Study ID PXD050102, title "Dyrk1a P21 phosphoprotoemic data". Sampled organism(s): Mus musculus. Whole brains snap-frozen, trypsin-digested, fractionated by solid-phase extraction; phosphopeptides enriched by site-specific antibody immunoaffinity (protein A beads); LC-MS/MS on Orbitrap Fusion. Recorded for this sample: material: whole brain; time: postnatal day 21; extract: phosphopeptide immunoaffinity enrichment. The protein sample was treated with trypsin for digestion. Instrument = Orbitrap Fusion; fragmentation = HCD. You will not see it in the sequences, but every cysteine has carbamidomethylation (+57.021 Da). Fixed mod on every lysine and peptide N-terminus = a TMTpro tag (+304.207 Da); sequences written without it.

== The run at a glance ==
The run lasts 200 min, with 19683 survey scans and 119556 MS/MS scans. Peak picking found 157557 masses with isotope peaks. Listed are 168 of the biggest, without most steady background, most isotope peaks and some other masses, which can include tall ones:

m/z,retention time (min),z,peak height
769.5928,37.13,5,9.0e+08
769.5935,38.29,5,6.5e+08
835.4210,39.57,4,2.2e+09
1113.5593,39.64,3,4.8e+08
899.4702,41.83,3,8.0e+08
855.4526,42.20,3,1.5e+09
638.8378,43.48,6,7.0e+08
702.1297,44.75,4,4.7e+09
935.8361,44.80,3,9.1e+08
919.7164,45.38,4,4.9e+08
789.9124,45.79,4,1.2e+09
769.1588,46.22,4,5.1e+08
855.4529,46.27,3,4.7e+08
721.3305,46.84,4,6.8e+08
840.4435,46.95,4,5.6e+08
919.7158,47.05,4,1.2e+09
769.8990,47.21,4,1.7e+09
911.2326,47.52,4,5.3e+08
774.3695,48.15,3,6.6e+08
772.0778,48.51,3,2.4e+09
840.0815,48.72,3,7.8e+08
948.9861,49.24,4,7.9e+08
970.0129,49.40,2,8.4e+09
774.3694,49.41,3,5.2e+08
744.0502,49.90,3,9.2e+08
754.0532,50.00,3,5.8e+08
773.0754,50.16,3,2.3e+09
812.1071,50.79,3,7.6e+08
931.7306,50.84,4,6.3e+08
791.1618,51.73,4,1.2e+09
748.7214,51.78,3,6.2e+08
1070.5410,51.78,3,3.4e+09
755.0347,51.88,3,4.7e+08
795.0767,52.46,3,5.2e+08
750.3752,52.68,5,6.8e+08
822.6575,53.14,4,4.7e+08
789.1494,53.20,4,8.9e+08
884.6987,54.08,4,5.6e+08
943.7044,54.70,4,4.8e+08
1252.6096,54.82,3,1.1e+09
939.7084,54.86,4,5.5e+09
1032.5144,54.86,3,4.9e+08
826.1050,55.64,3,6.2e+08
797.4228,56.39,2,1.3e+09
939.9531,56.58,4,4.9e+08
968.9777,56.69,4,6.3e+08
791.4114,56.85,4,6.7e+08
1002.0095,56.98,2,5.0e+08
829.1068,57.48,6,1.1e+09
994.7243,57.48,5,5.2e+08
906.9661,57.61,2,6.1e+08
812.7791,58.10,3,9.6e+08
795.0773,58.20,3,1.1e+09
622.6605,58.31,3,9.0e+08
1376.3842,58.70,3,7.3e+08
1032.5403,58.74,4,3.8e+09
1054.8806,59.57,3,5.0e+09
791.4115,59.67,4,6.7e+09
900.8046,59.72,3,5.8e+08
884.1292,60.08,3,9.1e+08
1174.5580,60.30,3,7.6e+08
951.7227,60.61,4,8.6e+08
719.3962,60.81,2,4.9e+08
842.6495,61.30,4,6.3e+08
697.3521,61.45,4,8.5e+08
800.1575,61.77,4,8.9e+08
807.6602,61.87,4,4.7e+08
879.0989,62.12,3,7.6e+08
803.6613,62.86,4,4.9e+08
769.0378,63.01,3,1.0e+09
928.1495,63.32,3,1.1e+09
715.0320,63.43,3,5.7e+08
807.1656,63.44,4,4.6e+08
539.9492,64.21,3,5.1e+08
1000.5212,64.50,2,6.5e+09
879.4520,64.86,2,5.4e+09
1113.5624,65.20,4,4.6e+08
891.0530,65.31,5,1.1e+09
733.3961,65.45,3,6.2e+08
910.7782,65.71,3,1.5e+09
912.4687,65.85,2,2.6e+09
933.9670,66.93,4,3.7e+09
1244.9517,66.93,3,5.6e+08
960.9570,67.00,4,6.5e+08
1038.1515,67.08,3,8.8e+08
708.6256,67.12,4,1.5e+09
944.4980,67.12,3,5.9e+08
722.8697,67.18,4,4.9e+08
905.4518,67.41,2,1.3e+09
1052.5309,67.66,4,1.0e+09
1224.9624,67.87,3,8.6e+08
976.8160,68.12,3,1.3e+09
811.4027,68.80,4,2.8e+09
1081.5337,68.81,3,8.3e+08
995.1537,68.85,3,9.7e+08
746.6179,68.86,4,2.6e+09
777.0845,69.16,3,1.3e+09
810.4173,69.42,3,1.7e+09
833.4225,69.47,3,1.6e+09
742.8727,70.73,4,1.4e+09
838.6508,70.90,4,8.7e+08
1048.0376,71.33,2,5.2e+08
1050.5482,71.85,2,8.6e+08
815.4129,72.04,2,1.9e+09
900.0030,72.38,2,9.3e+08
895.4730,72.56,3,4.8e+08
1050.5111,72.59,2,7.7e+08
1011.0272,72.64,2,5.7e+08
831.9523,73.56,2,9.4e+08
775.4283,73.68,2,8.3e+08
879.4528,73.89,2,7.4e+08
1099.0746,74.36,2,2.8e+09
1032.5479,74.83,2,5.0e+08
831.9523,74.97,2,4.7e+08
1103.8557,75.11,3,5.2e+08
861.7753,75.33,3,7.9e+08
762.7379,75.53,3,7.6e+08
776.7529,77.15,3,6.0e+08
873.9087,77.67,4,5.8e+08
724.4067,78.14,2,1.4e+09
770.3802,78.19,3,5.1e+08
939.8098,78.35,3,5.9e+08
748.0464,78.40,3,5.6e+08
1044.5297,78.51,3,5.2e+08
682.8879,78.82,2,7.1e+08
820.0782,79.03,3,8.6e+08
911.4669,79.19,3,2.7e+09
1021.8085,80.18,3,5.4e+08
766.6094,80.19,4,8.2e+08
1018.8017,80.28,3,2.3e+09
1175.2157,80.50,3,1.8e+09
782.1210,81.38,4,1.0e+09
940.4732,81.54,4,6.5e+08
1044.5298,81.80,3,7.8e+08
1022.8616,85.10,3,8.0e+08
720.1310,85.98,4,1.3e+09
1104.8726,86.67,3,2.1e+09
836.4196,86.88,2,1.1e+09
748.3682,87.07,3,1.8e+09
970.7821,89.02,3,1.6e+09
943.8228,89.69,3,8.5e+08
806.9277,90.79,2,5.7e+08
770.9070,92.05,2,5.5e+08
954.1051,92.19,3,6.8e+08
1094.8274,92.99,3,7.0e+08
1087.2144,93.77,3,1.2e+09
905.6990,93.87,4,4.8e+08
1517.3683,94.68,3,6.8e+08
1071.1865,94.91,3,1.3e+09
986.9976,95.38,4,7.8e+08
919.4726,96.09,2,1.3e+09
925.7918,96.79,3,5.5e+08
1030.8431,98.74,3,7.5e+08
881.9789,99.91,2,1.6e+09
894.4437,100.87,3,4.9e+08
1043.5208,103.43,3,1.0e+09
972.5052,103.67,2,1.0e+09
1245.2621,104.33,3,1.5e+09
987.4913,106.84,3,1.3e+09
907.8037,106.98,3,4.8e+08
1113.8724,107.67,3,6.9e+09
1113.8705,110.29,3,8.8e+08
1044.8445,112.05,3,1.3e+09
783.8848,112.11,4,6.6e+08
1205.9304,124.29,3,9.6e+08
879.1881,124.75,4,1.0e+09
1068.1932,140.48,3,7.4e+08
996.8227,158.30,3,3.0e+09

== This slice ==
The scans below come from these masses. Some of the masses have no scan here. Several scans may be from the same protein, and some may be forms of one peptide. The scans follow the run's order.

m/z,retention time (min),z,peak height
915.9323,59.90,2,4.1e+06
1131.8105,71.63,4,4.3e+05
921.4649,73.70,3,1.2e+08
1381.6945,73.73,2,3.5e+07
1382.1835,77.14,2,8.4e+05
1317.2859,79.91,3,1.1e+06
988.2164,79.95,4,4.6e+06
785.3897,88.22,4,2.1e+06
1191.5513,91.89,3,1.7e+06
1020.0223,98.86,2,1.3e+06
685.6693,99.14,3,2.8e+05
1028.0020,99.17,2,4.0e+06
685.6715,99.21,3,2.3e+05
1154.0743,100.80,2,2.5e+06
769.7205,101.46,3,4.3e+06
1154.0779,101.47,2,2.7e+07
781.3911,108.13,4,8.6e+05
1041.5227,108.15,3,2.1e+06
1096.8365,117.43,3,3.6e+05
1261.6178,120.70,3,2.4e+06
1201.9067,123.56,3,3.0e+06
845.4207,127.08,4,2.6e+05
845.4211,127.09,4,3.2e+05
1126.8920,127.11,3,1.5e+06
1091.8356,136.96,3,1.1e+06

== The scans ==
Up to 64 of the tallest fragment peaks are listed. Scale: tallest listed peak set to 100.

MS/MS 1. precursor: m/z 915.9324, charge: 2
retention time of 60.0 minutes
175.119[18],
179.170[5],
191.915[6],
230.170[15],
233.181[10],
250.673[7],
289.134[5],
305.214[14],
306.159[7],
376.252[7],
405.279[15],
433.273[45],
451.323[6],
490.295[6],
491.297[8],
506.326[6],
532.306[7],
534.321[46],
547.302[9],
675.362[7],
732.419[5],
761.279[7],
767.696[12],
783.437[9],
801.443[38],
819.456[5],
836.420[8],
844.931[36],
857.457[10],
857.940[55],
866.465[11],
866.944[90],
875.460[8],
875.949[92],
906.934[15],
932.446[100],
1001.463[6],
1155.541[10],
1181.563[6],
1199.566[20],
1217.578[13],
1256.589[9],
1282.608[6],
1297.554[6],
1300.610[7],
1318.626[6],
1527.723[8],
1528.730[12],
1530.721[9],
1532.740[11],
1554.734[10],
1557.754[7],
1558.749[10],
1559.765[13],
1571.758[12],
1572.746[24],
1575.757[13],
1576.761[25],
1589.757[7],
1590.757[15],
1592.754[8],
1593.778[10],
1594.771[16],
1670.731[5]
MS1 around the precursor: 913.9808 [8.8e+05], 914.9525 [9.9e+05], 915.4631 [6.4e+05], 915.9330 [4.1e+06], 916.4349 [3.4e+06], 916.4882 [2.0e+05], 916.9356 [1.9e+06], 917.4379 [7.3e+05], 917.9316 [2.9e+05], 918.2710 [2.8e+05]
Peak labels: 175.119 is y(1); 306.159 is y(2); 547.302 is y(4); 675.362 is y(5); 932.446 is y(7); 1297.554 is y(10); 433.273 is b(1); 534.321 is b(2); 732.419 is b(4); 289.134 is y(2)-NH3; 1001.463 is y(8)-H3PO4; 1199.566 is y(10)-H3PO4; 1300.610 is y(11)-H3PO4; 801.443 is b(5)-H3PO4; 405.279 is a(1); 506.326 is a(2); 866.944 is parent-H3PO4^2; 906.934 is parent-H2O^2; 305.214 is whole tag
Suggested sequence: QTPTS[Phospho]PCQQLMR
Certainty: confident
From: Rho GTPase-activating protein 39 (Arhgap39, P59281)

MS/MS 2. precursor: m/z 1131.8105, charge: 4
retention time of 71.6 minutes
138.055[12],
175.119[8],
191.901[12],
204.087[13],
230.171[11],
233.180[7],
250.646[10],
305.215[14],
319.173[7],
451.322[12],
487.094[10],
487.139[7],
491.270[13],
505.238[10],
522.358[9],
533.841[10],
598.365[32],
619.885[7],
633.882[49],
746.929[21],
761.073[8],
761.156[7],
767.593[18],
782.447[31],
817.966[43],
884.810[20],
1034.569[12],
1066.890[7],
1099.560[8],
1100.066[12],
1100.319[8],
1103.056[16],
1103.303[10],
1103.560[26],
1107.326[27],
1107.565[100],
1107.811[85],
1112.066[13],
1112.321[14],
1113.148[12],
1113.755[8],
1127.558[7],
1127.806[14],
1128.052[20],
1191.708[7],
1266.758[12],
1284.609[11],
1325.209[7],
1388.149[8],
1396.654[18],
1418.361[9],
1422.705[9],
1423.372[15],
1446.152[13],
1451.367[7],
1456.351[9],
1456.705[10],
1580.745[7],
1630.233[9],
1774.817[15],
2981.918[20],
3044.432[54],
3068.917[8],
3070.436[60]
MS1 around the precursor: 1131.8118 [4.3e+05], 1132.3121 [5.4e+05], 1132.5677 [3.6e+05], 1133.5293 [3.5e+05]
Peak labels: 175.119 is y(1); 319.173 is y(3); 505.238 is y(5); 1774.817 is y(17); 533.841 is b(4)^2; 598.365 is b(5)^2; 1266.758 is b(6); 633.882 is b(6)^2; 746.929 is b(8)^2; 782.447 is b(9)^2; 817.966 is b(10)^2; 1396.654 is y(27)-H3PO4^2; 1580.745 is y(31)-H3PO4^2; 1127.558 is parent-NH3^4; 305.215 is whole tag; 1127.806 is parent-NH3^4 13C; 1128.052 is parent-NH3^4 13C2
Suggested sequence: SKIEEAPEAAPQPSQARPSS[Phospho]PISLSAEEENAEGEGSR
Certainty: leaning
Close rivals: SKIEEAPEAAPQPS[Phospho]QARPSSPISLSAEEENAEGEGSR - doubtful; SKIEEAPEAAPQPSQARPS[Phospho]SPISLSAEEENAEGEGSR - doubtful
From: SWI/SNF-related matrix-associated actin-dependent regulator of chromatin subfamily A containing DEAD/H box 1 (Smarcad1, Q04692)

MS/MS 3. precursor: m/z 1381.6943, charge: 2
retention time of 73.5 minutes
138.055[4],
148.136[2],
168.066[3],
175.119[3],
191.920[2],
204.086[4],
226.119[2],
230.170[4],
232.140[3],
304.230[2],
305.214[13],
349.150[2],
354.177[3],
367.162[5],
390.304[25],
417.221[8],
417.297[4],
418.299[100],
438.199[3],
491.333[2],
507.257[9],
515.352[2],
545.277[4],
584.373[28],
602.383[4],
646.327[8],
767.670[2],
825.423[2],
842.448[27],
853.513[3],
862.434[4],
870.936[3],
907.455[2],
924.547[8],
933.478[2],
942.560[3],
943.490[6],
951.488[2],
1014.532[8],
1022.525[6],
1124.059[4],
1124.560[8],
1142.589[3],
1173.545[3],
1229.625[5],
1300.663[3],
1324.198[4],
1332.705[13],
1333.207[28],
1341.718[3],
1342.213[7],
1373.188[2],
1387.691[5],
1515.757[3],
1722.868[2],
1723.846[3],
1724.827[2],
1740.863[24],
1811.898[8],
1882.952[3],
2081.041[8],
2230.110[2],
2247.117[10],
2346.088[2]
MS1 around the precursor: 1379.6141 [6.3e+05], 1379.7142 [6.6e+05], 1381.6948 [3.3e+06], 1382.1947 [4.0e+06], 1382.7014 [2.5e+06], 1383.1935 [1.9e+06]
Peak labels: 175.119 is y(1); 232.140 is y(2); 417.221 is y(4); 545.277 is y(5); 646.327 is y(6); 842.448 is y(8); 943.490 is y(9); 1014.532 is y(10); 1142.589 is y(11); 1229.625 is y(12); 1300.663 is y(13); 1387.691 is y(14); 1515.757 is y(15); 1740.863 is y(17); 870.936 is y(17)^2; 1811.898 is y(18); 1882.952 is y(19); 2081.041 is y(21); 418.299 is b(1); 515.352 is b(2); 951.488 is b(6); 1022.525 is b(7); 825.423 is y(8)-NH3; 1723.846 is y(17)-NH3; 2247.117 is y(23)-H3PO4; 1124.059 is y(23)-H3PO4^2; 584.373 is b(3)-H3PO4; 862.434 is b(5)-H2O; 853.513 is b(6)-H3PO4; 933.478 is b(6)-H2O; 924.547 is b(7)-H3PO4; 390.304 is a(1); 1332.705 is parent-H3PO4^2; 1373.188 is parent-NH3^2; 226.119 is internal PQ; 354.177 is internal PQQ; 305.214 is whole tag; 1124.560 is y(23)-H3PO4^2 13C; 1333.207 is parent-H3PO4^2 13C
Suggested sequence: LPS[Phospho]PTAAPQQSASQATPVTQGQGR
Certainty: confident
From: Synapsin-1 (Syn1, O88935)

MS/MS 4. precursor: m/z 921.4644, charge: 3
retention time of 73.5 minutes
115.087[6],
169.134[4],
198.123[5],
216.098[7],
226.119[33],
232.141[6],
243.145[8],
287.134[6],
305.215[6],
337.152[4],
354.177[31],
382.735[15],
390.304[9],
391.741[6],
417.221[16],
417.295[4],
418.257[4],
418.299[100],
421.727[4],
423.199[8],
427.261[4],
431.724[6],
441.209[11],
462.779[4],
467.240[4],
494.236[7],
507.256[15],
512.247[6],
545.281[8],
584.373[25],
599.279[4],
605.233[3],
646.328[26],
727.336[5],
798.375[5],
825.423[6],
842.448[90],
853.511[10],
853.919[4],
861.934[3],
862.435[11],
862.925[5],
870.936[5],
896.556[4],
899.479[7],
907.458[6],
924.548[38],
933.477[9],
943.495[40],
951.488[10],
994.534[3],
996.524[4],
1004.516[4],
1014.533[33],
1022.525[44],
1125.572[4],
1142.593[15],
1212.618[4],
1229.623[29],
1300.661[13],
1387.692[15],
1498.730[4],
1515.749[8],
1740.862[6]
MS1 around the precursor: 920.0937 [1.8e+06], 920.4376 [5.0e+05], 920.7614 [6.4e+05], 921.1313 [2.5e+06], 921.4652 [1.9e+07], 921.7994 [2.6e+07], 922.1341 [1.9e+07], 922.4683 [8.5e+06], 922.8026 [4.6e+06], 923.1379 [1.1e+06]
The same neutral mass as scan 3, in a different charge state and at about the same time. Shared peaks include that scan's y(10), y(11), y(12), y(13), y(14), y(15), y(17) and y(17)^2.
Peak labels: 232.141 is y(2); 417.221 is y(4); 545.281 is y(5); 646.328 is y(6); 842.448 is y(8); 421.727 is y(8)^2; 943.495 is y(9); 1014.533 is y(10); 1142.593 is y(11); 1229.623 is y(12); 1300.661 is y(13); 1387.692 is y(14); 1515.749 is y(15); 1740.862 is y(17); 870.936 is y(17)^2; 418.299 is b(1); 951.488 is b(6); 1022.525 is b(7); 825.423 is y(8)-NH3; 996.524 is y(10)-H2O; 1125.572 is y(11)-NH3; 1498.730 is y(15)-NH3; 861.934 is y(17)-H2O^2; 584.373 is b(3)-H3PO4; 862.435 is b(5)-H2O; 853.511 is b(6)-H3PO4; 933.477 is b(6)-H2O; 924.548 is b(7)-H3PO4; 1004.516 is b(7)-H2O; 390.304 is a(1); 994.534 is a(7); 198.123 is internal PQ-CO; 216.098 is internal QS; 226.119 is internal PQ; 287.134 is internal QSA; 354.177 is internal PQQ; 441.209 is internal PQQS; 512.247 is internal PQQSA; 599.279 is internal PQQSAS; 605.233 is internal PS[Phospho]PTAA; 305.215 is whole tag
Suggested sequence: LPS[Phospho]PTAAPQQSASQATPVTQGQGR
Certainty: confident
From: Synapsin-1 (Syn1, O88935)

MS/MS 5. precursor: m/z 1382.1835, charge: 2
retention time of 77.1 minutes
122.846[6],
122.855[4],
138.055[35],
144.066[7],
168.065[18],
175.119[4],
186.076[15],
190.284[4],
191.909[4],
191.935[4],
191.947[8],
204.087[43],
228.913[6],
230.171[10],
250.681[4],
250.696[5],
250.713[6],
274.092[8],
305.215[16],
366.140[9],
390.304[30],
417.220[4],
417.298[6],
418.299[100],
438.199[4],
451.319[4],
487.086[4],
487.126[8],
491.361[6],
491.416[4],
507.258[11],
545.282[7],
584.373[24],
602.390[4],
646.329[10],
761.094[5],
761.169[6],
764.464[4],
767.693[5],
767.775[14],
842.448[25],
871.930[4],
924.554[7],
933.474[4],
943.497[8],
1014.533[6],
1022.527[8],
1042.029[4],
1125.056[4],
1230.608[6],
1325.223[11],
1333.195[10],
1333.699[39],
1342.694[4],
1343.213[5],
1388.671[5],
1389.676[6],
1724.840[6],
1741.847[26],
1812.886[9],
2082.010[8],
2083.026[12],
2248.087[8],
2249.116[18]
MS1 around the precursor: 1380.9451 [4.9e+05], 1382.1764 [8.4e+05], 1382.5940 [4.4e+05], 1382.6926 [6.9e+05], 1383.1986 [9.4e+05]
Compared with scan 3, the neutral mass is about 0.98 Da heavier. The peaks in common include scan 3's b(7), y(1), y(4), y(5), y(6), y(8), y(9) and y(10). Shifted by that mass: scan 3's y(12) to 1230.608, y(14) to 1388.671, y(17) to 1741.847, y(18) to 1812.886.
Peak labels: 175.119 is y(1); 417.220 is y(4); 545.282 is y(5); 646.329 is y(6); 842.448 is y(8); 943.497 is y(9); 1014.533 is y(10); 1230.608 is y(12); 1388.671 is y(14); 1741.847 is y(17); 1812.886 is y(18); 418.299 is b(1); 602.390 is b(3); 1022.527 is b(7); 2248.087 is y(23)-H3PO4; 584.373 is b(3)-H2O; 933.474 is b(6)-H2O; 924.554 is b(7)-H3PO4; 390.304 is a(1); 1333.195 is parent-H3PO4^2; 305.215 is whole tag; 1389.676 is y(14) 13C
Suggested sequence: LPSPT[Phospho]AAPQQSASQ[Deamidated]ATPVTQGQGR
Certainty: fairly confident
From: Synapsin-1 (Syn1, O88935)

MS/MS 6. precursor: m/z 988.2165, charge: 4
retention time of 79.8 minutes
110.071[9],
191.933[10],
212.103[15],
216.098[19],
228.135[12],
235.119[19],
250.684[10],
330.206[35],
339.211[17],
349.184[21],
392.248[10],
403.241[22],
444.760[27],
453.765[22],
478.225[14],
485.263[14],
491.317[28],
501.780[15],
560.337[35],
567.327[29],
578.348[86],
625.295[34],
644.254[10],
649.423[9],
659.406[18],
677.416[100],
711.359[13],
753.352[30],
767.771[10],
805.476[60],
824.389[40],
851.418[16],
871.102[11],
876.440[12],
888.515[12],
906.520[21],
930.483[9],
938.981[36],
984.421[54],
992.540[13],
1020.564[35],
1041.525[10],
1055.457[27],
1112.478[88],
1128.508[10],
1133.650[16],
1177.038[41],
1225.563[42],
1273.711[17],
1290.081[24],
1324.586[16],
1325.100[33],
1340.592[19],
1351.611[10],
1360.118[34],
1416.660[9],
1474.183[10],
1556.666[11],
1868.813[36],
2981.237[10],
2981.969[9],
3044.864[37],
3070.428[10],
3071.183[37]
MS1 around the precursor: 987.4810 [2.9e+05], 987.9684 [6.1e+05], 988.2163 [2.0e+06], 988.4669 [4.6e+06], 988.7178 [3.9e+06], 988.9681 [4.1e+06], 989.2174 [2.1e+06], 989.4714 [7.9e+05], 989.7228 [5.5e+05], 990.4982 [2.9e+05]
Peak labels: 349.184 is y(3); 478.225 is y(4); 625.295 is y(5); 753.352 is y(6); 824.389 is y(7); 984.421 is y(8); 1055.457 is y(9); 1112.478 is y(10); 1225.563 is y(11); 1340.592 is y(12); 1556.666 is y(14); 1868.813 is y(17); 1128.508 is y(20)^2; 1177.038 is y(21)^2; 1290.081 is y(23)^2; 392.248 is b(1); 491.317 is b(2); 578.348 is b(3); 677.416 is b(4); 805.476 is b(5); 906.520 is b(6); 1020.564 is b(7); 1133.650 is b(8); 1041.525 is b(16)^2; 1324.586 is y(24)-H3PO4^2; 1360.118 is y(25)-H3PO4^2; 1416.660 is y(26)-H3PO4^2; 560.337 is b(3)-H2O; 659.406 is b(4)-H2O; 888.515 is b(6)-H2O; 1273.711 is b(10)-H3PO4; 992.540 is b(16)-H3PO4^2; 649.423 is a(4); 216.098 is internal TN; 228.135 is internal VQ; 235.119 is internal PH; 485.263 is internal PHLH; 644.254 is internal PSQSED; 711.359 is internal PEPHLH; 110.071 is imm(H)
Suggested sequence: SVSVQTNLAS[Phospho]PEPHLHPSQSEDLGACAQFESSR
Certainty: confident
From: Rho GTPase-activating protein 39 (Arhgap39, P59281)

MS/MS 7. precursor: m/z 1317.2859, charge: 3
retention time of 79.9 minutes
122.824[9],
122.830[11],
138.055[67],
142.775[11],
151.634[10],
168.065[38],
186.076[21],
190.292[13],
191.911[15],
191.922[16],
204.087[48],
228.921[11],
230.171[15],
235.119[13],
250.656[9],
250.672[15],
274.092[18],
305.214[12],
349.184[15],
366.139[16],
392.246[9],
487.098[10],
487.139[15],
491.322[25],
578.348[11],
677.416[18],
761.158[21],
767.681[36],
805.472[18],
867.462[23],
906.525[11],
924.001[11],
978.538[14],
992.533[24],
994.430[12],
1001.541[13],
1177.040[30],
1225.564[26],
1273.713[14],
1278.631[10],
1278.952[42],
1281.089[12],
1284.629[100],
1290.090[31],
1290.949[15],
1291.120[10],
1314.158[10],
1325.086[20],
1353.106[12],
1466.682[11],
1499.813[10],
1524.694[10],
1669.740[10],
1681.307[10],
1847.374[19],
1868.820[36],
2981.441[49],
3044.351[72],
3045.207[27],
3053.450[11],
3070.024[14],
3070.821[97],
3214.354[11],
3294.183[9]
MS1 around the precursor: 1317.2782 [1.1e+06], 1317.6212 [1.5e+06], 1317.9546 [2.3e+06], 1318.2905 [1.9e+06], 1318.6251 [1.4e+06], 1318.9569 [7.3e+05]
The same neutral mass as scan 6, in a different charge state and at about the same time. The peaks in common include that scan's b(4), b(5), b(6), y(3), y(11), y(17), y(21)^2 and y(23)^2.
Peak labels: 349.184 is y(3); 1225.564 is y(11); 1868.820 is y(17); 1177.040 is y(21)^2; 1290.090 is y(23)^2; 3044.351 is y(27); 392.246 is b(1); 491.322 is b(2); 578.348 is b(3); 677.416 is b(4); 805.472 is b(5); 906.525 is b(6); 994.430 is y(18)-H2O^2; 1281.089 is y(23)-H2O^2; 1681.307 is y(31)-H3PO4^2; 1273.713 is b(10)-H3PO4; 1499.813 is b(12)-H3PO4; 867.462 is b(14)-H3PO4^2; 924.001 is b(15)-H3PO4^2; 992.533 is b(16)-H3PO4^2; 1314.158 is b(22)-H3PO4^2; 1284.629 is parent-H3PO4^3; 305.214 is whole tag
Suggested sequence: SVSVQTNLAS[Phospho]PEPHLHPSQSEDLGACAQFESSR
Certainty: fairly confident
Close rivals: SVSVQT[Phospho]NLASPEPHLHPSQSEDLGACAQFESSR - doubtful
From: Rho GTPase-activating protein 39 (Arhgap39, P59281)

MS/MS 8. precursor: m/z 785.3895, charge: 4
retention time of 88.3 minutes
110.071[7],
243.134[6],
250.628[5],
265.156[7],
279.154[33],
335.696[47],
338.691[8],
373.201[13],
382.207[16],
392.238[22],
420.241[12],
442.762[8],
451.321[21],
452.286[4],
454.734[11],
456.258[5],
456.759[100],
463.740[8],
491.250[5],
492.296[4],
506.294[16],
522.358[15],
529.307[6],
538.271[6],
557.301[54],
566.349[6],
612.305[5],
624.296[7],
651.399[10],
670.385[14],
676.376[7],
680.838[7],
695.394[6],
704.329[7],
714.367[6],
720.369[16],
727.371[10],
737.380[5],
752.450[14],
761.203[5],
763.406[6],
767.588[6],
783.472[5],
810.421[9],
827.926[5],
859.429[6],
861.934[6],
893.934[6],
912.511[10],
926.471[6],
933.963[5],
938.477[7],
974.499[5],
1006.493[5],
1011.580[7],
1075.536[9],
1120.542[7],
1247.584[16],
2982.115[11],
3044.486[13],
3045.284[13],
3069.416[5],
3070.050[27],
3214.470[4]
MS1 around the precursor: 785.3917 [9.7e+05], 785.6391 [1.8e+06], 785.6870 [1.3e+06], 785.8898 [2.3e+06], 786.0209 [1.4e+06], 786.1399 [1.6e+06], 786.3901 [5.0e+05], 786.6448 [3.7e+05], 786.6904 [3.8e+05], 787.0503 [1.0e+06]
Peak labels: 451.321 is y(1); 566.349 is y(2); 695.394 is y(3); 810.421 is y(4); 938.477 is y(5); 1075.536 is y(6); 538.271 is y(6)^2; 1247.584 is y(8); 624.296 is y(8)^2; 680.838 is y(9)^2; 737.380 is y(10)^2; 859.429 is y(12)^2; 420.241 is b(1); 557.301 is b(2); 279.154 is b(2)^2; 670.385 is b(3); 335.696 is b(3)^2; 783.472 is b(4); 392.238 is b(4)^2; 912.511 is b(5); 456.759 is b(5)^2; 1011.580 is b(6); 506.294 is b(6)^2; 893.934 is y(13)-H3PO4^2; 529.307 is a(2); 243.134 is internal IE; 110.071 is imm(H)
Suggested sequence: DHIIEVVGSS[Phospho]M[Oxidation]PLIGDHQDEDK
Certainty: fairly confident
Close rivals: DHIIEVVGS[Phospho]SM[Oxidation]PLIGDHQDEDK - doubtful
From: Synapsin-1 (Syn1, O88935)

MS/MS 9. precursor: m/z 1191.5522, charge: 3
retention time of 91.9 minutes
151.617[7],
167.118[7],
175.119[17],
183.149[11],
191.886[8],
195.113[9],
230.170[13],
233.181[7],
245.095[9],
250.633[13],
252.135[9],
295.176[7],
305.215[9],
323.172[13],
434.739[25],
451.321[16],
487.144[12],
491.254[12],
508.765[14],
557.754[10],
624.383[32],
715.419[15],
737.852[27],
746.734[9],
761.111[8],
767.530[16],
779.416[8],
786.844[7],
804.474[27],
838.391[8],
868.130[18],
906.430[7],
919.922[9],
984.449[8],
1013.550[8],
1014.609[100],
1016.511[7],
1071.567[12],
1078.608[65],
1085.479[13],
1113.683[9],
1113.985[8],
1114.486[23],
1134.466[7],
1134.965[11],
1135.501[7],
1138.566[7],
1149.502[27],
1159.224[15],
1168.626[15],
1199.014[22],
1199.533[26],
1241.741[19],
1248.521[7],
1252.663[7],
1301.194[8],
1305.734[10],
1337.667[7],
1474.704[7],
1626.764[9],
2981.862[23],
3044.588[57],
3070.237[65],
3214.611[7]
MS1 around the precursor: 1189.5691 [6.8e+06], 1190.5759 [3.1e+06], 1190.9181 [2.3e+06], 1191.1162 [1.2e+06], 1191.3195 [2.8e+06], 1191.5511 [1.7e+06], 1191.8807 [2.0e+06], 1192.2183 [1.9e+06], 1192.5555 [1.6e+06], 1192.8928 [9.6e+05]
Peak labels: 175.119 is y(1); 624.383 is y(6); 434.739 is y(8)^2; 1078.608 is y(10); 1305.734 is y(13); 557.754 is b(6)^2; 786.844 is b(10)^2; 1134.466 is b(17)^2; 804.474 is y(8)-CH4SO; 1014.609 is y(10)-CH4SO; 1113.683 is y(11)-CH4SO; 1241.741 is y(13)-CH4SO; 715.419 is b(4)-H3PO4; 508.765 is b(6)-H3PO4^2; 1474.704 is b(10)-H3PO4; 737.852 is b(10)-H3PO4^2; 838.391 is b(13)-H3PO4^2; 919.922 is b(14)-H3PO4^2; 984.449 is b(15)-H3PO4^2; 1085.479 is b(17)-H3PO4^2; 1113.985 is b(18)-H3PO4^2; 1149.502 is b(19)-H3PO4^2; 252.135 is internal PGP; 305.215 is whole tag; 1134.965 is b(17)^2 13C
Suggested sequence: QRGS[Phospho]WDSQQDGSGYESDGAVPLPM[Oxidation]PGPVVR
Certainty: fairly confident
From: Rho GTPase-activating protein 39 (Arhgap39, P59281)

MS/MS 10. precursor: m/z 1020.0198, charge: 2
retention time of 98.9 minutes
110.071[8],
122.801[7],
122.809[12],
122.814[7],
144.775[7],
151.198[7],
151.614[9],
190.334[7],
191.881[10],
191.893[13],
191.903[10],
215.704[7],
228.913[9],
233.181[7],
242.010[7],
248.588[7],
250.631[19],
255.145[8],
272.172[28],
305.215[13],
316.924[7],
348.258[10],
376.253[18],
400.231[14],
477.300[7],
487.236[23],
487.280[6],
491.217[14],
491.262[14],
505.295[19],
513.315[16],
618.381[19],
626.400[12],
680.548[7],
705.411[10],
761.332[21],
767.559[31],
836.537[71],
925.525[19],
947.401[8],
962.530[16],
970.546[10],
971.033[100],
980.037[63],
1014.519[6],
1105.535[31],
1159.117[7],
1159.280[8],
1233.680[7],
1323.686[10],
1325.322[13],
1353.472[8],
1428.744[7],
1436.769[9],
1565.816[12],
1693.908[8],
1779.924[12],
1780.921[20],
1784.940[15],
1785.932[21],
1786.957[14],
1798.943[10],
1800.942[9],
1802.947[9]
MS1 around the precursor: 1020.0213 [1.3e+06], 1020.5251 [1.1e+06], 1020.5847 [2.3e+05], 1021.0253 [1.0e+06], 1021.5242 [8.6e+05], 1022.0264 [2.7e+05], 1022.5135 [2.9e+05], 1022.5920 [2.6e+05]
Peak labels: 272.172 is y(2); 400.231 is y(3); 513.315 is y(4); 626.400 is y(5); 836.537 is y(7); 376.253 is b(1); 505.295 is b(2); 618.381 is b(3); 705.411 is b(4); 255.145 is y(2)-NH3; 1323.686 is y(12)-H3PO4; 1436.769 is y(13)-H3PO4; 1565.816 is y(14)-H3PO4; 487.280 is b(2)-H2O; 1105.535 is b(8)-H3PO4; 1428.744 is b(11)-H3PO4; 348.258 is a(1); 477.300 is a(2); 971.033 is parent-H3PO4^2; 305.215 is whole tag
Suggested sequence: AELSGNCS[Phospho]PLLIQPR
Certainty: confident
From: Rho GTPase-activating protein 39 (Arhgap39, P59281)

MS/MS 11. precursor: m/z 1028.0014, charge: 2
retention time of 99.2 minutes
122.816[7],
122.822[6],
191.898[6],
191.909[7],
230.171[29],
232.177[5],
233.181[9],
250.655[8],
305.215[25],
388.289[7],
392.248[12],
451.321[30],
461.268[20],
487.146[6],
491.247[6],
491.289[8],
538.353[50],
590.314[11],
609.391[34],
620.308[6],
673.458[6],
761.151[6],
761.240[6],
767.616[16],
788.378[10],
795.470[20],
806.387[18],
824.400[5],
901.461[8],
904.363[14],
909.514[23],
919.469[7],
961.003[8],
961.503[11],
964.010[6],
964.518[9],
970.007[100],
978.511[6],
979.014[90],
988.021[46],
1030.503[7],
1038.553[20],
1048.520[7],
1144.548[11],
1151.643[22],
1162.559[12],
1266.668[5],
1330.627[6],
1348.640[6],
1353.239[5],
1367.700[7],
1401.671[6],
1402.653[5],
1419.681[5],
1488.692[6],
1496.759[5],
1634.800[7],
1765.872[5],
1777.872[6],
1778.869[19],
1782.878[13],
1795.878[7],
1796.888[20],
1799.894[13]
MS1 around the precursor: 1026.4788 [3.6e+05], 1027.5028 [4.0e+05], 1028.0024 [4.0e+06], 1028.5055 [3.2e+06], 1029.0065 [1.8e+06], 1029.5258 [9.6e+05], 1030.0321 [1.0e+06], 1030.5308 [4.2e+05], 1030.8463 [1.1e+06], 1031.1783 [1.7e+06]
Peak labels: 451.321 is y(1); 538.353 is y(2); 609.391 is y(3); 795.470 is y(4); 909.514 is y(5); 1038.553 is y(6); 1151.643 is y(7); 1266.668 is y(8); 1496.759 is y(10); 392.248 is b(1); 904.363 is b(5); 461.268 is b(2)-H3PO4; 590.314 is b(3)-H3PO4; 806.387 is b(5)-H3PO4; 919.469 is b(6)-H3PO4; 1048.520 is b(7)-H3PO4; 1162.559 is b(8)-H3PO4; 1348.640 is b(9)-H3PO4; 1419.681 is b(10)-H3PO4; 979.014 is parent-H3PO4^2; 305.215 is whole tag
Suggested sequence: SS[Phospho]ETDIENWASK
Certainty: confident
From: Rho GTPase-activating protein 39 (Arhgap39, P59281)

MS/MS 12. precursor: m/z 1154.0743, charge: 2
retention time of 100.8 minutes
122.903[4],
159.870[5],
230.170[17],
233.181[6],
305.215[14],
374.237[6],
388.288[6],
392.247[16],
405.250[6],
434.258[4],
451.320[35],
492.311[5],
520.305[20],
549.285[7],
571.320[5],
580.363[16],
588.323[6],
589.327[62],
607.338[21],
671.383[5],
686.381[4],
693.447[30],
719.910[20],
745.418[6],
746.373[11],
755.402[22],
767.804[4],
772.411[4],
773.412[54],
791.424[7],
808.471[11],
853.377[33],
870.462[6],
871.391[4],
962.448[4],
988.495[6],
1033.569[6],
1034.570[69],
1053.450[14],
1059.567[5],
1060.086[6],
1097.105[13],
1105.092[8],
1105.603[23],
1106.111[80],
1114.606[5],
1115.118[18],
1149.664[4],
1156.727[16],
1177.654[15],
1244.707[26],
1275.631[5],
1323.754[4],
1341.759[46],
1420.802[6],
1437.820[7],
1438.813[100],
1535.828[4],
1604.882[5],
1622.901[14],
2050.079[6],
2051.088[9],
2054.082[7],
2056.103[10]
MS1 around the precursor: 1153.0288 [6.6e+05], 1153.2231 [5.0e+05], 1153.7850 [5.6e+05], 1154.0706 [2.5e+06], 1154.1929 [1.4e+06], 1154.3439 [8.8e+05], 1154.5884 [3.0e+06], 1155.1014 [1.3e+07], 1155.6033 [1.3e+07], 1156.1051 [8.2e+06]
Peak labels: 451.320 is y(1); 580.363 is y(2); 693.447 is y(3); 1156.727 is y(8); 434.258 is b(1); 549.285 is b(2); 1053.450 is b(7)-H3PO4; 1105.092 is parent-H3PO4^2; 305.215 is whole tag
Suggested sequence: EDTS[Phospho]SCSPPGVLLEK
Certainty: doubtful
Close rivals: EDT[Phospho]SSCSPPGVLLEK - doubtful; EDTSSCS[Phospho]PPGVLLEK - doubtful; EDTSS[Phospho]CSPPGVLLEK - doubtful
From: Rho GTPase-activating protein 39 (Arhgap39, P59281)

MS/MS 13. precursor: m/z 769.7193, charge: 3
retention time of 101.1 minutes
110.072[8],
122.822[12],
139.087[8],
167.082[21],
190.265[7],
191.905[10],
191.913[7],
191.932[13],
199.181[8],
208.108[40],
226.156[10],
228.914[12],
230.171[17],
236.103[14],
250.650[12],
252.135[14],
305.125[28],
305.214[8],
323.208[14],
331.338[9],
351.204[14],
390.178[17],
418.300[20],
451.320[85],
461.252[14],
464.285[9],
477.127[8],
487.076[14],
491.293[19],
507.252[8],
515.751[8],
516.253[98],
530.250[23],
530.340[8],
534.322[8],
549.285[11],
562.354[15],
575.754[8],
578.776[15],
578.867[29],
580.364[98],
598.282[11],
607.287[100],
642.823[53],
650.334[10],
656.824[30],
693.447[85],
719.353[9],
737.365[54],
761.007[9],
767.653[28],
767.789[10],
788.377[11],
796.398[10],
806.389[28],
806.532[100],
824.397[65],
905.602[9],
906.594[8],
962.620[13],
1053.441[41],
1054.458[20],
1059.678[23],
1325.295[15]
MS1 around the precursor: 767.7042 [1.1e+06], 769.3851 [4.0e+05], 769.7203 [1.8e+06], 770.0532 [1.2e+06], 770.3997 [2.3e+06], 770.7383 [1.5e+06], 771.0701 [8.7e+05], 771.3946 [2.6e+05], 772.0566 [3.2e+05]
Peak labels: 451.320 is y(1); 580.364 is y(2); 693.447 is y(3); 806.532 is y(4); 905.602 is y(5); 962.620 is y(6); 1059.678 is y(7); 530.340 is y(7)^2; 578.867 is y(8)^2; 549.285 is b(2); 650.334 is b(3); 737.365 is b(4); 824.397 is b(5); 562.354 is y(2)-H2O; 719.353 is b(4)-H2O; 806.389 is b(5)-H2O; 1053.441 is b(7)-H3PO4; 796.398 is a(5); 252.135 is internal PPG; 351.204 is internal PPGV; 464.285 is internal PPGVL; 305.214 is whole tag
Suggested sequence: EDTSSCS[Phospho]PPGVLLEK
Certainty: confident
From: Rho GTPase-activating protein 39 (Arhgap39, P59281)

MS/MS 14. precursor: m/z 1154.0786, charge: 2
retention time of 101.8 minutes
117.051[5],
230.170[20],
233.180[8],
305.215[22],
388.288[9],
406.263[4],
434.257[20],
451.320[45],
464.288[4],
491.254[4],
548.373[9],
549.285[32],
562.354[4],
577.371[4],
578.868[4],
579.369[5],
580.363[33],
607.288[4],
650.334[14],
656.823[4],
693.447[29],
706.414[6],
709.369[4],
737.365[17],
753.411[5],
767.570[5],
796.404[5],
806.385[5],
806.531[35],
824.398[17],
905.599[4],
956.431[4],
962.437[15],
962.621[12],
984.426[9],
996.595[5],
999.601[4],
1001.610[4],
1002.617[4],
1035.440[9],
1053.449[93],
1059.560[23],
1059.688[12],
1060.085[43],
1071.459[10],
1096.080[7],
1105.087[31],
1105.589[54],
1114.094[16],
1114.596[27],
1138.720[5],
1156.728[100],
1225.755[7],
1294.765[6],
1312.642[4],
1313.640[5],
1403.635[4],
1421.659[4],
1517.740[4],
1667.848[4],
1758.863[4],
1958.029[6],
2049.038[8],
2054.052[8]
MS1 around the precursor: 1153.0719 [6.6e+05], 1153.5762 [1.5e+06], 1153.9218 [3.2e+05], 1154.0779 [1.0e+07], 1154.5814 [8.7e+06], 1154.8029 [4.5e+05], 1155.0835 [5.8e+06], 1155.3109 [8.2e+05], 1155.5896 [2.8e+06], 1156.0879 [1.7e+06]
The same neutral mass as scan 13, in a different charge state. Shared peaks include that scan's b(5), y(1), y(2), y(3), y(4), y(5), y(6) and y(8)^2.
Peak labels: 451.320 is y(1); 580.363 is y(2); 693.447 is y(3); 806.531 is y(4); 905.599 is y(5); 962.621 is y(6); 1156.728 is y(8); 578.868 is y(8)^2; 1758.863 is y(13); 434.257 is b(1); 549.285 is b(2); 650.334 is b(3); 737.365 is b(4); 824.398 is b(5); 984.426 is b(6); 562.354 is y(2)-H2O; 1138.720 is y(8)-H2O; 1225.755 is y(9)-H3PO4; 806.385 is b(5)-H2O; 1053.449 is b(7)-H3PO4; 1403.635 is b(11)-H3PO4; 406.263 is a(1); 709.369 is a(4); 796.404 is a(5); 956.431 is a(6); 1105.087 is parent-H3PO4^2; 464.288 is internal PPGVL; 577.371 is internal PPGVLL; 305.215 is whole tag; 579.369 is y(8)^2 13C; 1105.589 is parent-H3PO4^2 13C
Suggested sequence: EDTSSCS[Phospho]PPGVLLEK
Certainty: confident
From: Rho GTPase-activating protein 39 (Arhgap39, P59281)

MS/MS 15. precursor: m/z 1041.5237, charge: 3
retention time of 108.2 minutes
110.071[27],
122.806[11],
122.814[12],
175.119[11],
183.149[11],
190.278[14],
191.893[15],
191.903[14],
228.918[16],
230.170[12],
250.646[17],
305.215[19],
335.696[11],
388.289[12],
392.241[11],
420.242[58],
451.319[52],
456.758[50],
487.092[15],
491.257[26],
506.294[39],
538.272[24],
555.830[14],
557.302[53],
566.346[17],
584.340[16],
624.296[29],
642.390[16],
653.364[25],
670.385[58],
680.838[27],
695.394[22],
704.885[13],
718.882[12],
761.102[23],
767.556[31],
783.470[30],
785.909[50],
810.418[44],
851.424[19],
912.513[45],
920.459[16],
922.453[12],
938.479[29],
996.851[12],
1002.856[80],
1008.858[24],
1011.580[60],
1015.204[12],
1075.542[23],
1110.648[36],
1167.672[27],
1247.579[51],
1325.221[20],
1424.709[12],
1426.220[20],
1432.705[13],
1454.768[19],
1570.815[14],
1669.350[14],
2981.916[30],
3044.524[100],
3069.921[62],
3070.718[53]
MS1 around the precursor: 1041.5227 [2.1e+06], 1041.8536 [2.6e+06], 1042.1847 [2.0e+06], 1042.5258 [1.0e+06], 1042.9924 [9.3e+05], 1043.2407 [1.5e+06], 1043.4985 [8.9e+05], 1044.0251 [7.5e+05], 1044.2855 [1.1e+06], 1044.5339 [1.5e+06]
Relative to scan 8, this peptide measures about 15.98 Da lighter. Shared peaks include scan 8's y(3), y(4), y(5), y(6), y(6)^2, y(8), y(8)^2 and y(9)^2. Shifted by that mass, divided by the ion's charge: scan 8's y(12)^2 to 851.424.
Peak labels: 451.319 is y(1); 566.346 is y(2); 695.394 is y(3); 810.418 is y(4); 938.479 is y(5); 1075.542 is y(6); 538.272 is y(6)^2; 1247.579 is y(8); 624.296 is y(8)^2; 680.838 is y(9)^2; 1570.815 is y(11); 785.909 is y(11)^2; 851.424 is y(12)^2; 420.242 is b(1); 557.302 is b(2); 670.385 is b(3); 335.696 is b(3)^2; 783.470 is b(4); 392.241 is b(4)^2; 912.513 is b(5); 456.758 is b(5)^2; 1011.580 is b(6); 506.294 is b(6)^2; 1110.648 is b(7); 555.830 is b(7)^2; 1167.672 is b(8); 584.340 is b(8)^2; 920.459 is y(5)-H2O; 1454.768 is b(11)-H3PO4; 642.390 is a(3); 1008.858 is parent-H3PO4^3; 110.071 is imm(H); 305.215 is whole tag
Suggested sequence: DHIIEVVGSS[Phospho]MPLIGDHQDEDK
Certainty: tentative
Close rivals: DHIIEVVGS[Phospho]SMPLIGDHQDEDK - tentative
From: Synapsin-1 (Syn1, O88935)

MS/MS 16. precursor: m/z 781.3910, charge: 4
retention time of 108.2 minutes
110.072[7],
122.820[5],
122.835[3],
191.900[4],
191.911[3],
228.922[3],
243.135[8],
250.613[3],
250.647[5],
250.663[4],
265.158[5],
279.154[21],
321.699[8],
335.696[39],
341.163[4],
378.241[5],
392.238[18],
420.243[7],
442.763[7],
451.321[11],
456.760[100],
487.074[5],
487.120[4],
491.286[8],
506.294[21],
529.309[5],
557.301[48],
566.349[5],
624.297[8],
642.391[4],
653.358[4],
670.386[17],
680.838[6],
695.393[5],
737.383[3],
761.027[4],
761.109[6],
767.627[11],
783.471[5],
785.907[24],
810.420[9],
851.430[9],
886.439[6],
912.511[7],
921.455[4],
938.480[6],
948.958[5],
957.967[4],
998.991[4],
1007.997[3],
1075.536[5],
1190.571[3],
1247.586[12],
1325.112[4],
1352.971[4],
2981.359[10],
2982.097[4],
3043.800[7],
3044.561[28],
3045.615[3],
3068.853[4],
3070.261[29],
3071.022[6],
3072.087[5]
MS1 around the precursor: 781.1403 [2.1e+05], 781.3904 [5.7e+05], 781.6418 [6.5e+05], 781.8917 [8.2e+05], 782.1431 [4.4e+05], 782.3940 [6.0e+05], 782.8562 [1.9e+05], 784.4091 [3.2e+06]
Against scan 8, this peptide measures about 15.99 Da lighter. Shared peaks include scan 8's y(3), y(4), y(5), y(6), y(8), y(8)^2, y(9)^2 and y(10)^2. Moved by the same mass, divided by the ion's charge: scan 8's y(12)^2 to 851.430.
Peak labels: 451.321 is y(1); 566.349 is y(2); 695.393 is y(3); 810.420 is y(4); 938.480 is y(5); 1075.536 is y(6); 1190.571 is y(7); 1247.586 is y(8); 624.297 is y(8)^2; 680.838 is y(9)^2; 737.383 is y(10)^2; 785.907 is y(11)^2; 851.430 is y(12)^2; 420.243 is b(1); 557.301 is b(2); 279.154 is b(2)^2; 670.386 is b(3); 335.696 is b(3)^2; 783.471 is b(4); 392.238 is b(4)^2; 912.511 is b(5); 456.760 is b(5)^2; 506.294 is b(6)^2; 921.455 is y(5)-NH3; 957.967 is y(15)-H3PO4^2; 529.309 is a(2); 642.391 is a(3); 243.135 is internal IE; 110.072 is imm(H)
Suggested sequence: DHIIEVVGSS[Phospho]MPLIGDHQDEDK
Certainty: tentative
Close rivals: DHIIEVVGS[Phospho]SMPLIGDHQDEDK - tentative
From: Synapsin-1 (Syn1, O88935)

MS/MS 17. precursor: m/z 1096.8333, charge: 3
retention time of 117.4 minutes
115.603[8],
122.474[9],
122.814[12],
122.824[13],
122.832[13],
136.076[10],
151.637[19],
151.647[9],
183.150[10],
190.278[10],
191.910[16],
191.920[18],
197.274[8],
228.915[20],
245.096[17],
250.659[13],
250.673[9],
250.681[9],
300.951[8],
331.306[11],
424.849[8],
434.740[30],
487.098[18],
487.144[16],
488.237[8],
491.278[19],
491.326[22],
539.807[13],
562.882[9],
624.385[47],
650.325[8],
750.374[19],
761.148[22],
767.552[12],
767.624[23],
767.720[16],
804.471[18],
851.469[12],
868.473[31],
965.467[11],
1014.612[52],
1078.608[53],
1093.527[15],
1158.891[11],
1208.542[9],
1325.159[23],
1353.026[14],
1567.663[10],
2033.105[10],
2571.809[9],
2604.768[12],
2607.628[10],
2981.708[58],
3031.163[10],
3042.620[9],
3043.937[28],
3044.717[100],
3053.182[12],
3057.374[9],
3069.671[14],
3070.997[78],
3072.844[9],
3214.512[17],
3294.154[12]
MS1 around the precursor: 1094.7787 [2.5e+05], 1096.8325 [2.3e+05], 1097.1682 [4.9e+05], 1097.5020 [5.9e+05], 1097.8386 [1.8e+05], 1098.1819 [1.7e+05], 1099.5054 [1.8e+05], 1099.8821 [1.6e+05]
Peak labels: 624.385 is y(6); 868.473 is y(8); 434.740 is y(8)^2; 491.278 is y(9)^2; 1078.608 is y(10); 539.807 is y(10)^2; 750.374 is b(4); 965.467 is b(6); 1093.527 is b(7); 1208.542 is b(8); 804.471 is y(8)-CH4SO; 1014.612 is y(10)-CH4SO; 136.076 is imm(Y)
Suggested sequence: GSWDSQQDGS[Phospho]GYESDGAVPLPM[Oxidation]PGPVVR
Certainty: doubtful
Close rivals: GSWDSQQDGSGYES[Phospho]DGAVPLPM[Oxidation]PGPVVR - doubtful; GSWDSQQDGSGY[Phospho]ESDGAVPLPM[Oxidation]PGPVVR - doubtful
From: Rho GTPase-activating protein 39 (Arhgap39, P59281)

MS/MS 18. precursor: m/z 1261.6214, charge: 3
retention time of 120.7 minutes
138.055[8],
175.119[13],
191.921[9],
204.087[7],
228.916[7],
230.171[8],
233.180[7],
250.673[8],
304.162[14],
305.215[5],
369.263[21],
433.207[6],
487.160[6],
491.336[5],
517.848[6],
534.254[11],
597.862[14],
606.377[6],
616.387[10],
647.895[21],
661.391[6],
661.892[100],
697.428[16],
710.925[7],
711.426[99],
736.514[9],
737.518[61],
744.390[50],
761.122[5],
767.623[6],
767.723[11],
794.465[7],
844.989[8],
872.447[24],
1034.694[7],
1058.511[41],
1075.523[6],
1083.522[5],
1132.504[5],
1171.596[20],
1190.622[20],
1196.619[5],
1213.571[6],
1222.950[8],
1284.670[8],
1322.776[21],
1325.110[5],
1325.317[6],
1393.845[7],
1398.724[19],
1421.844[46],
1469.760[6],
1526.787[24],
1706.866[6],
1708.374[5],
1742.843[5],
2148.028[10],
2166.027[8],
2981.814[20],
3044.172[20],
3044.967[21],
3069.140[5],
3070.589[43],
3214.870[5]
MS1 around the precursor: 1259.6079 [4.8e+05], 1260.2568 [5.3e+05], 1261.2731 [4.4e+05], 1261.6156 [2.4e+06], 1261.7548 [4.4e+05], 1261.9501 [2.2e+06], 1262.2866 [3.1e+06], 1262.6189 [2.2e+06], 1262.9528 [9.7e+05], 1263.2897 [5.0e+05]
Peak labels: 175.119 is y(1); 304.162 is y(2); 433.207 is y(3); 534.254 is y(4); 744.390 is y(6); 872.447 is y(7); 1058.511 is y(9); 1171.596 is y(10); 1284.670 is y(11); 1398.724 is y(13); 1469.760 is y(14); 1526.787 is y(15); 1742.843 is y(17); 737.518 is b(1); 369.263 is b(1)^2; 1034.694 is b(4); 517.848 is b(4)^2; 597.862 is b(5)^2; 1322.776 is b(6); 661.892 is b(6)^2; 1421.844 is b(7); 711.426 is b(7)^2; 1132.504 is y(22)-H3PO4^2; 794.465 is b(9)-H3PO4^2; 844.989 is b(10)-H3PO4^2; 1393.845 is a(7); 305.215 is whole tag
Suggested sequence: KPSLCQVPS[Phospho]TSS[Phospho]TDGAGGLLGEQPLTEER
Certainty: tentative
Close rivals: KPSLCQVPS[Phospho]TS[Phospho]STDGAGGLLGEQPLTEER - doubtful; KPSLCQVPS[Phospho]TSST[Phospho]DGAGGLLGEQPLTEER - doubtful
From: Rho GTPase-activating protein 39 (Arhgap39, P59281)

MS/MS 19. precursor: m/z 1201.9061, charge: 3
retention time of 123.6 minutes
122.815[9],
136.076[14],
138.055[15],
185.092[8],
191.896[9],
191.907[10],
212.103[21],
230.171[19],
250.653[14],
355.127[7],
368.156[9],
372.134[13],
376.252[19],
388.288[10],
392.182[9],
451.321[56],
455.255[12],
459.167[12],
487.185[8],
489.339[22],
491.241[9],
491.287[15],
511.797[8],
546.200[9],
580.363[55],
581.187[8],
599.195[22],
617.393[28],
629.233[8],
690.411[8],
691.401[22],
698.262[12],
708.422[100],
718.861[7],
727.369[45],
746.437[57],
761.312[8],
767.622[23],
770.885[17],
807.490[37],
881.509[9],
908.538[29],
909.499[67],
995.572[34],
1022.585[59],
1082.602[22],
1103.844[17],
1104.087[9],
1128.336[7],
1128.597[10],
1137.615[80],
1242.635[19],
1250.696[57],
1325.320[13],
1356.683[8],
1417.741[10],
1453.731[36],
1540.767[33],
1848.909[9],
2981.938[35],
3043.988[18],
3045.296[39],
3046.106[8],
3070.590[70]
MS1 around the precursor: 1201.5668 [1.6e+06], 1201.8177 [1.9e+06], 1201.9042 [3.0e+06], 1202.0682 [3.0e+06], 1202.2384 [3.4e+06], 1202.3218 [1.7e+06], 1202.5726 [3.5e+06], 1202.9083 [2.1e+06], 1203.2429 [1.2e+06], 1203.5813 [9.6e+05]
Peak labels: 451.321 is y(1); 580.363 is y(2); 708.422 is y(3); 807.490 is y(4); 908.538 is y(5); 995.572 is y(6); 1082.602 is y(7); 1242.635 is y(8); 1356.683 is y(9); 1453.731 is y(10); 727.369 is y(10)^2; 1540.767 is y(11); 770.885 is y(11)^2; 376.252 is b(1); 489.339 is b(2); 617.393 is b(3); 746.437 is b(4); 909.499 is b(5); 1022.585 is b(6); 1137.615 is b(7); 1250.696 is b(8); 690.411 is y(3)-H2O; 691.401 is y(3)-NH3; 718.861 is y(10)-NH3^2; 881.509 is a(5); 185.092 is internal SP; 212.103 is internal PN; 372.134 is internal PNC; 392.182 is internal YID; 459.167 is internal SPNC; 546.200 is internal PNCSS; 136.076 is imm(Y)
Suggested sequence: AIQEYIDLSS[Phospho]DTEDVSPNCSSTVQEK
Certainty: tentative
Close rivals: AIQEYIDLS[Phospho]SDTEDVSPNCSSTVQEK - doubtful; AIQEYIDLSSDT[Phospho]EDVSPNCSSTVQEK - doubtful
From: SWI/SNF-related matrix-associated actin-dependent regulator of chromatin subfamily A containing DEAD/H box 1 (Smarcad1, Q04692)

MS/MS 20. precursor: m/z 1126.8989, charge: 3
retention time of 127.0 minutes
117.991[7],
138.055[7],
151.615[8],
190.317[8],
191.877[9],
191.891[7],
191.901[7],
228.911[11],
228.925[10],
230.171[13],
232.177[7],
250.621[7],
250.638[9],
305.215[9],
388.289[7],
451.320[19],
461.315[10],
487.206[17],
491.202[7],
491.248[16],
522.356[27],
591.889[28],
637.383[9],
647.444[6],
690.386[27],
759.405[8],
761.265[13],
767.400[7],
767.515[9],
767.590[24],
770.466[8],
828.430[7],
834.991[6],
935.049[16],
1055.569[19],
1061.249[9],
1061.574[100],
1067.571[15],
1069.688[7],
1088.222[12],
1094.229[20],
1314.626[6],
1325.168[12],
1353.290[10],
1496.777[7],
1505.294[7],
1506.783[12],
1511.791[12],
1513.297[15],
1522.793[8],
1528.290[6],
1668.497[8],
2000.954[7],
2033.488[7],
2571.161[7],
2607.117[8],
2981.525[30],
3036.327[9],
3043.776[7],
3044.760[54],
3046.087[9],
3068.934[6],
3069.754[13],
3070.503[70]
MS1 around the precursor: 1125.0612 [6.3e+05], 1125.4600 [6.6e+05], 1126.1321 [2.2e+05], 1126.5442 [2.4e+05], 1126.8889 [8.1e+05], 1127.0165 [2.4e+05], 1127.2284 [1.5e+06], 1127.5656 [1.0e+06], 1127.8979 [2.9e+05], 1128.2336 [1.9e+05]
Peak labels: 451.320 is y(1); 522.356 is y(2); 637.383 is y(3); 1069.688 is y(4); 591.889 is y(5)^2; 770.466 is y(8)^2; 834.991 is y(9)^2; 935.049 is y(11)^2; 461.315 is b(1); 690.386 is b(3); 759.405 is b(4)-H3PO4; 1094.229 is parent-H3PO4^3; 487.206 is internal ELED; 305.215 is whole tag
Suggested sequence: RNDS[Phospho]S[Phospho]ELEDLSELEDLKDAK
Certainty: fairly confident
From: SWI/SNF-related matrix-associated actin-dependent regulator of chromatin subfamily A containing DEAD/H box 1 (Smarcad1, Q04692)

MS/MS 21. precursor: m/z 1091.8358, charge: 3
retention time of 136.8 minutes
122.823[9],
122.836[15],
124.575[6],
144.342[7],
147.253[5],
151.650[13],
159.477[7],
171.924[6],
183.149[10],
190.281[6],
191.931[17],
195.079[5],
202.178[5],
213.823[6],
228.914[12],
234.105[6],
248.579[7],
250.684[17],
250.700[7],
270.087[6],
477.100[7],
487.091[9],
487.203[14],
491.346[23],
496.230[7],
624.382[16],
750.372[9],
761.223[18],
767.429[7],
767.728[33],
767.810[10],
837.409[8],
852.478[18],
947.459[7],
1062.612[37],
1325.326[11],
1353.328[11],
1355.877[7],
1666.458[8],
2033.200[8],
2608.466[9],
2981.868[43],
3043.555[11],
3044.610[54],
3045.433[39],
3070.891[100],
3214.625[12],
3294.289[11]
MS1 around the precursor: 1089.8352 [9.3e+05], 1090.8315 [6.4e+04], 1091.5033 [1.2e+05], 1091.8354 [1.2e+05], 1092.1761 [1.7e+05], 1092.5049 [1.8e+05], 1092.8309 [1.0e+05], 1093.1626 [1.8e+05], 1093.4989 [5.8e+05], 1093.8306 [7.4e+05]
Peak labels: 624.382 is y(6); 852.478 is y(8); 1062.612 is y(10); 750.372 is b(4); 837.409 is b(5); 947.459 is b(6)-H2O
Suggested sequence: GSWDSQQDGSGY[Phospho]ESDGAVPLPMPGPVVR as its M+1 isotope
Certainty: doubtful
Close rivals: GSWDSQQDGS[Phospho]GYESDGAVPLPMPGPVVR as its M+1 isotope - doubtful; GSWDSQQDGSGYES[Phospho]DGAVPLPMPGPVVR as its M+1 isotope - doubtful
From: Rho GTPase-activating protein 39 (Arhgap39, P59281), if the peptide is right

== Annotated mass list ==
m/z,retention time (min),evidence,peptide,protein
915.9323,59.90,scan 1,QTPTS[Phospho]PCQQLMR,Arhgap39
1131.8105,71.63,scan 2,SKIEEAPEAAPQPSQARPSS[Phospho]PISLSAEEENAEGEGSR (site uncertain),Smarcad1
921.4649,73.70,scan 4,LPS[Phospho]PTAAPQQSASQATPVTQGQGR,Syn1
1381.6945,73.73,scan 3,LPS[Phospho]PTAAPQQSASQATPVTQGQGR,Syn1
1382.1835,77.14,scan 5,LPSPT[Phospho]AAPQQSASQ[Deamidated]ATPVTQGQGR,Syn1
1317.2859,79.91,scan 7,SVSVQTNLAS[Phospho]PEPHLHPSQSEDLGACAQFESSR (site uncertain),Arhgap39
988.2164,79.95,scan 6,SVSVQTNLAS[Phospho]PEPHLHPSQSEDLGACAQFESSR,Arhgap39
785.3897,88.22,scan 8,DHIIEVVGSS[Phospho]M[Oxidation]PLIGDHQDEDK (site uncertain),Syn1
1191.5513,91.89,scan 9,QRGS[Phospho]WDSQQDGSGYESDGAVPLPM[Oxidation]PGPVVR,Arhgap39
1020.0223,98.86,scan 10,AELSGNCS[Phospho]PLLIQPR,Arhgap39
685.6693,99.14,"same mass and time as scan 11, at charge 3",SS[Phospho]ETDIENWASK,Arhgap39
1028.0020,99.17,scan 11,SS[Phospho]ETDIENWASK,Arhgap39
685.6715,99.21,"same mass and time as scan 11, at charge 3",SS[Phospho]ETDIENWASK,Arhgap39
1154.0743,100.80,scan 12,EDTS[Phospho]SCSPPGVLLEK (site uncertain),Arhgap39
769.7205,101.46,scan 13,EDTSSCS[Phospho]PPGVLLEK,Arhgap39
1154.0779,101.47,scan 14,EDTSSCS[Phospho]PPGVLLEK,Arhgap39
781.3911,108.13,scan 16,DHIIEVVGSS[Phospho]MPLIGDHQDEDK (site uncertain),Syn1
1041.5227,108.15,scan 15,DHIIEVVGSS[Phospho]MPLIGDHQDEDK (site uncertain),Syn1
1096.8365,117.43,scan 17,GSWDSQQDGS[Phospho]GYESDGAVPLPM[Oxidation]PGPVVR (site uncertain),Arhgap39
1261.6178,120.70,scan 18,KPSLCQVPS[Phospho]TSS[Phospho]TDGAGGLLGEQPLTEER (site uncertain),Arhgap39
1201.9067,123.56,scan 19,AIQEYIDLSS[Phospho]DTEDVSPNCSSTVQEK (site uncertain),Smarcad1
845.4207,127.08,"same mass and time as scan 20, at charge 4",RNDS[Phospho]S[Phospho]ELEDLSELEDLKDAK,Smarcad1
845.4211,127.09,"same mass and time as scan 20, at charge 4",RNDS[Phospho]S[Phospho]ELEDLSELEDLKDAK,Smarcad1
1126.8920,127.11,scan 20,RNDS[Phospho]S[Phospho]ELEDLSELEDLKDAK,Smarcad1
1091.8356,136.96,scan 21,GSWDSQQDGSGY[Phospho]ESDGAVPLPMPGPVVR as its M+1 isotope (only a guess),"Arhgap39, if the peptide is right"

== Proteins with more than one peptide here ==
- Scans 1, 6, 7, 9, 10, 11, 12, 13, 14, 17 and 18: 8 peptides of Rho GTPase-activating protein 39 (Arhgap39, P59281). These scans cover residues 163-177, 275-289, 358-369, 494-522, 565-594, 628-660 and 682-693 of its 1107 residues. Scan 21 may belong here too.
- Scans 2, 19 and 20: 3 peptides of SWI/SNF-related matrix-associated actin-dependent regulator of chromatin subfamily A containing DEAD/H box 1 (Smarcad1, Q04692). These scans cover residues 15-51, 88-113 and 141-160 of its 1021 residues.
- Scans 3, 4, 5, 8, 15 and 16: 2 peptides of Synapsin-1 (Syn1, O88935). These scans cover residues 382-403 and 508-531 of its 706 residues.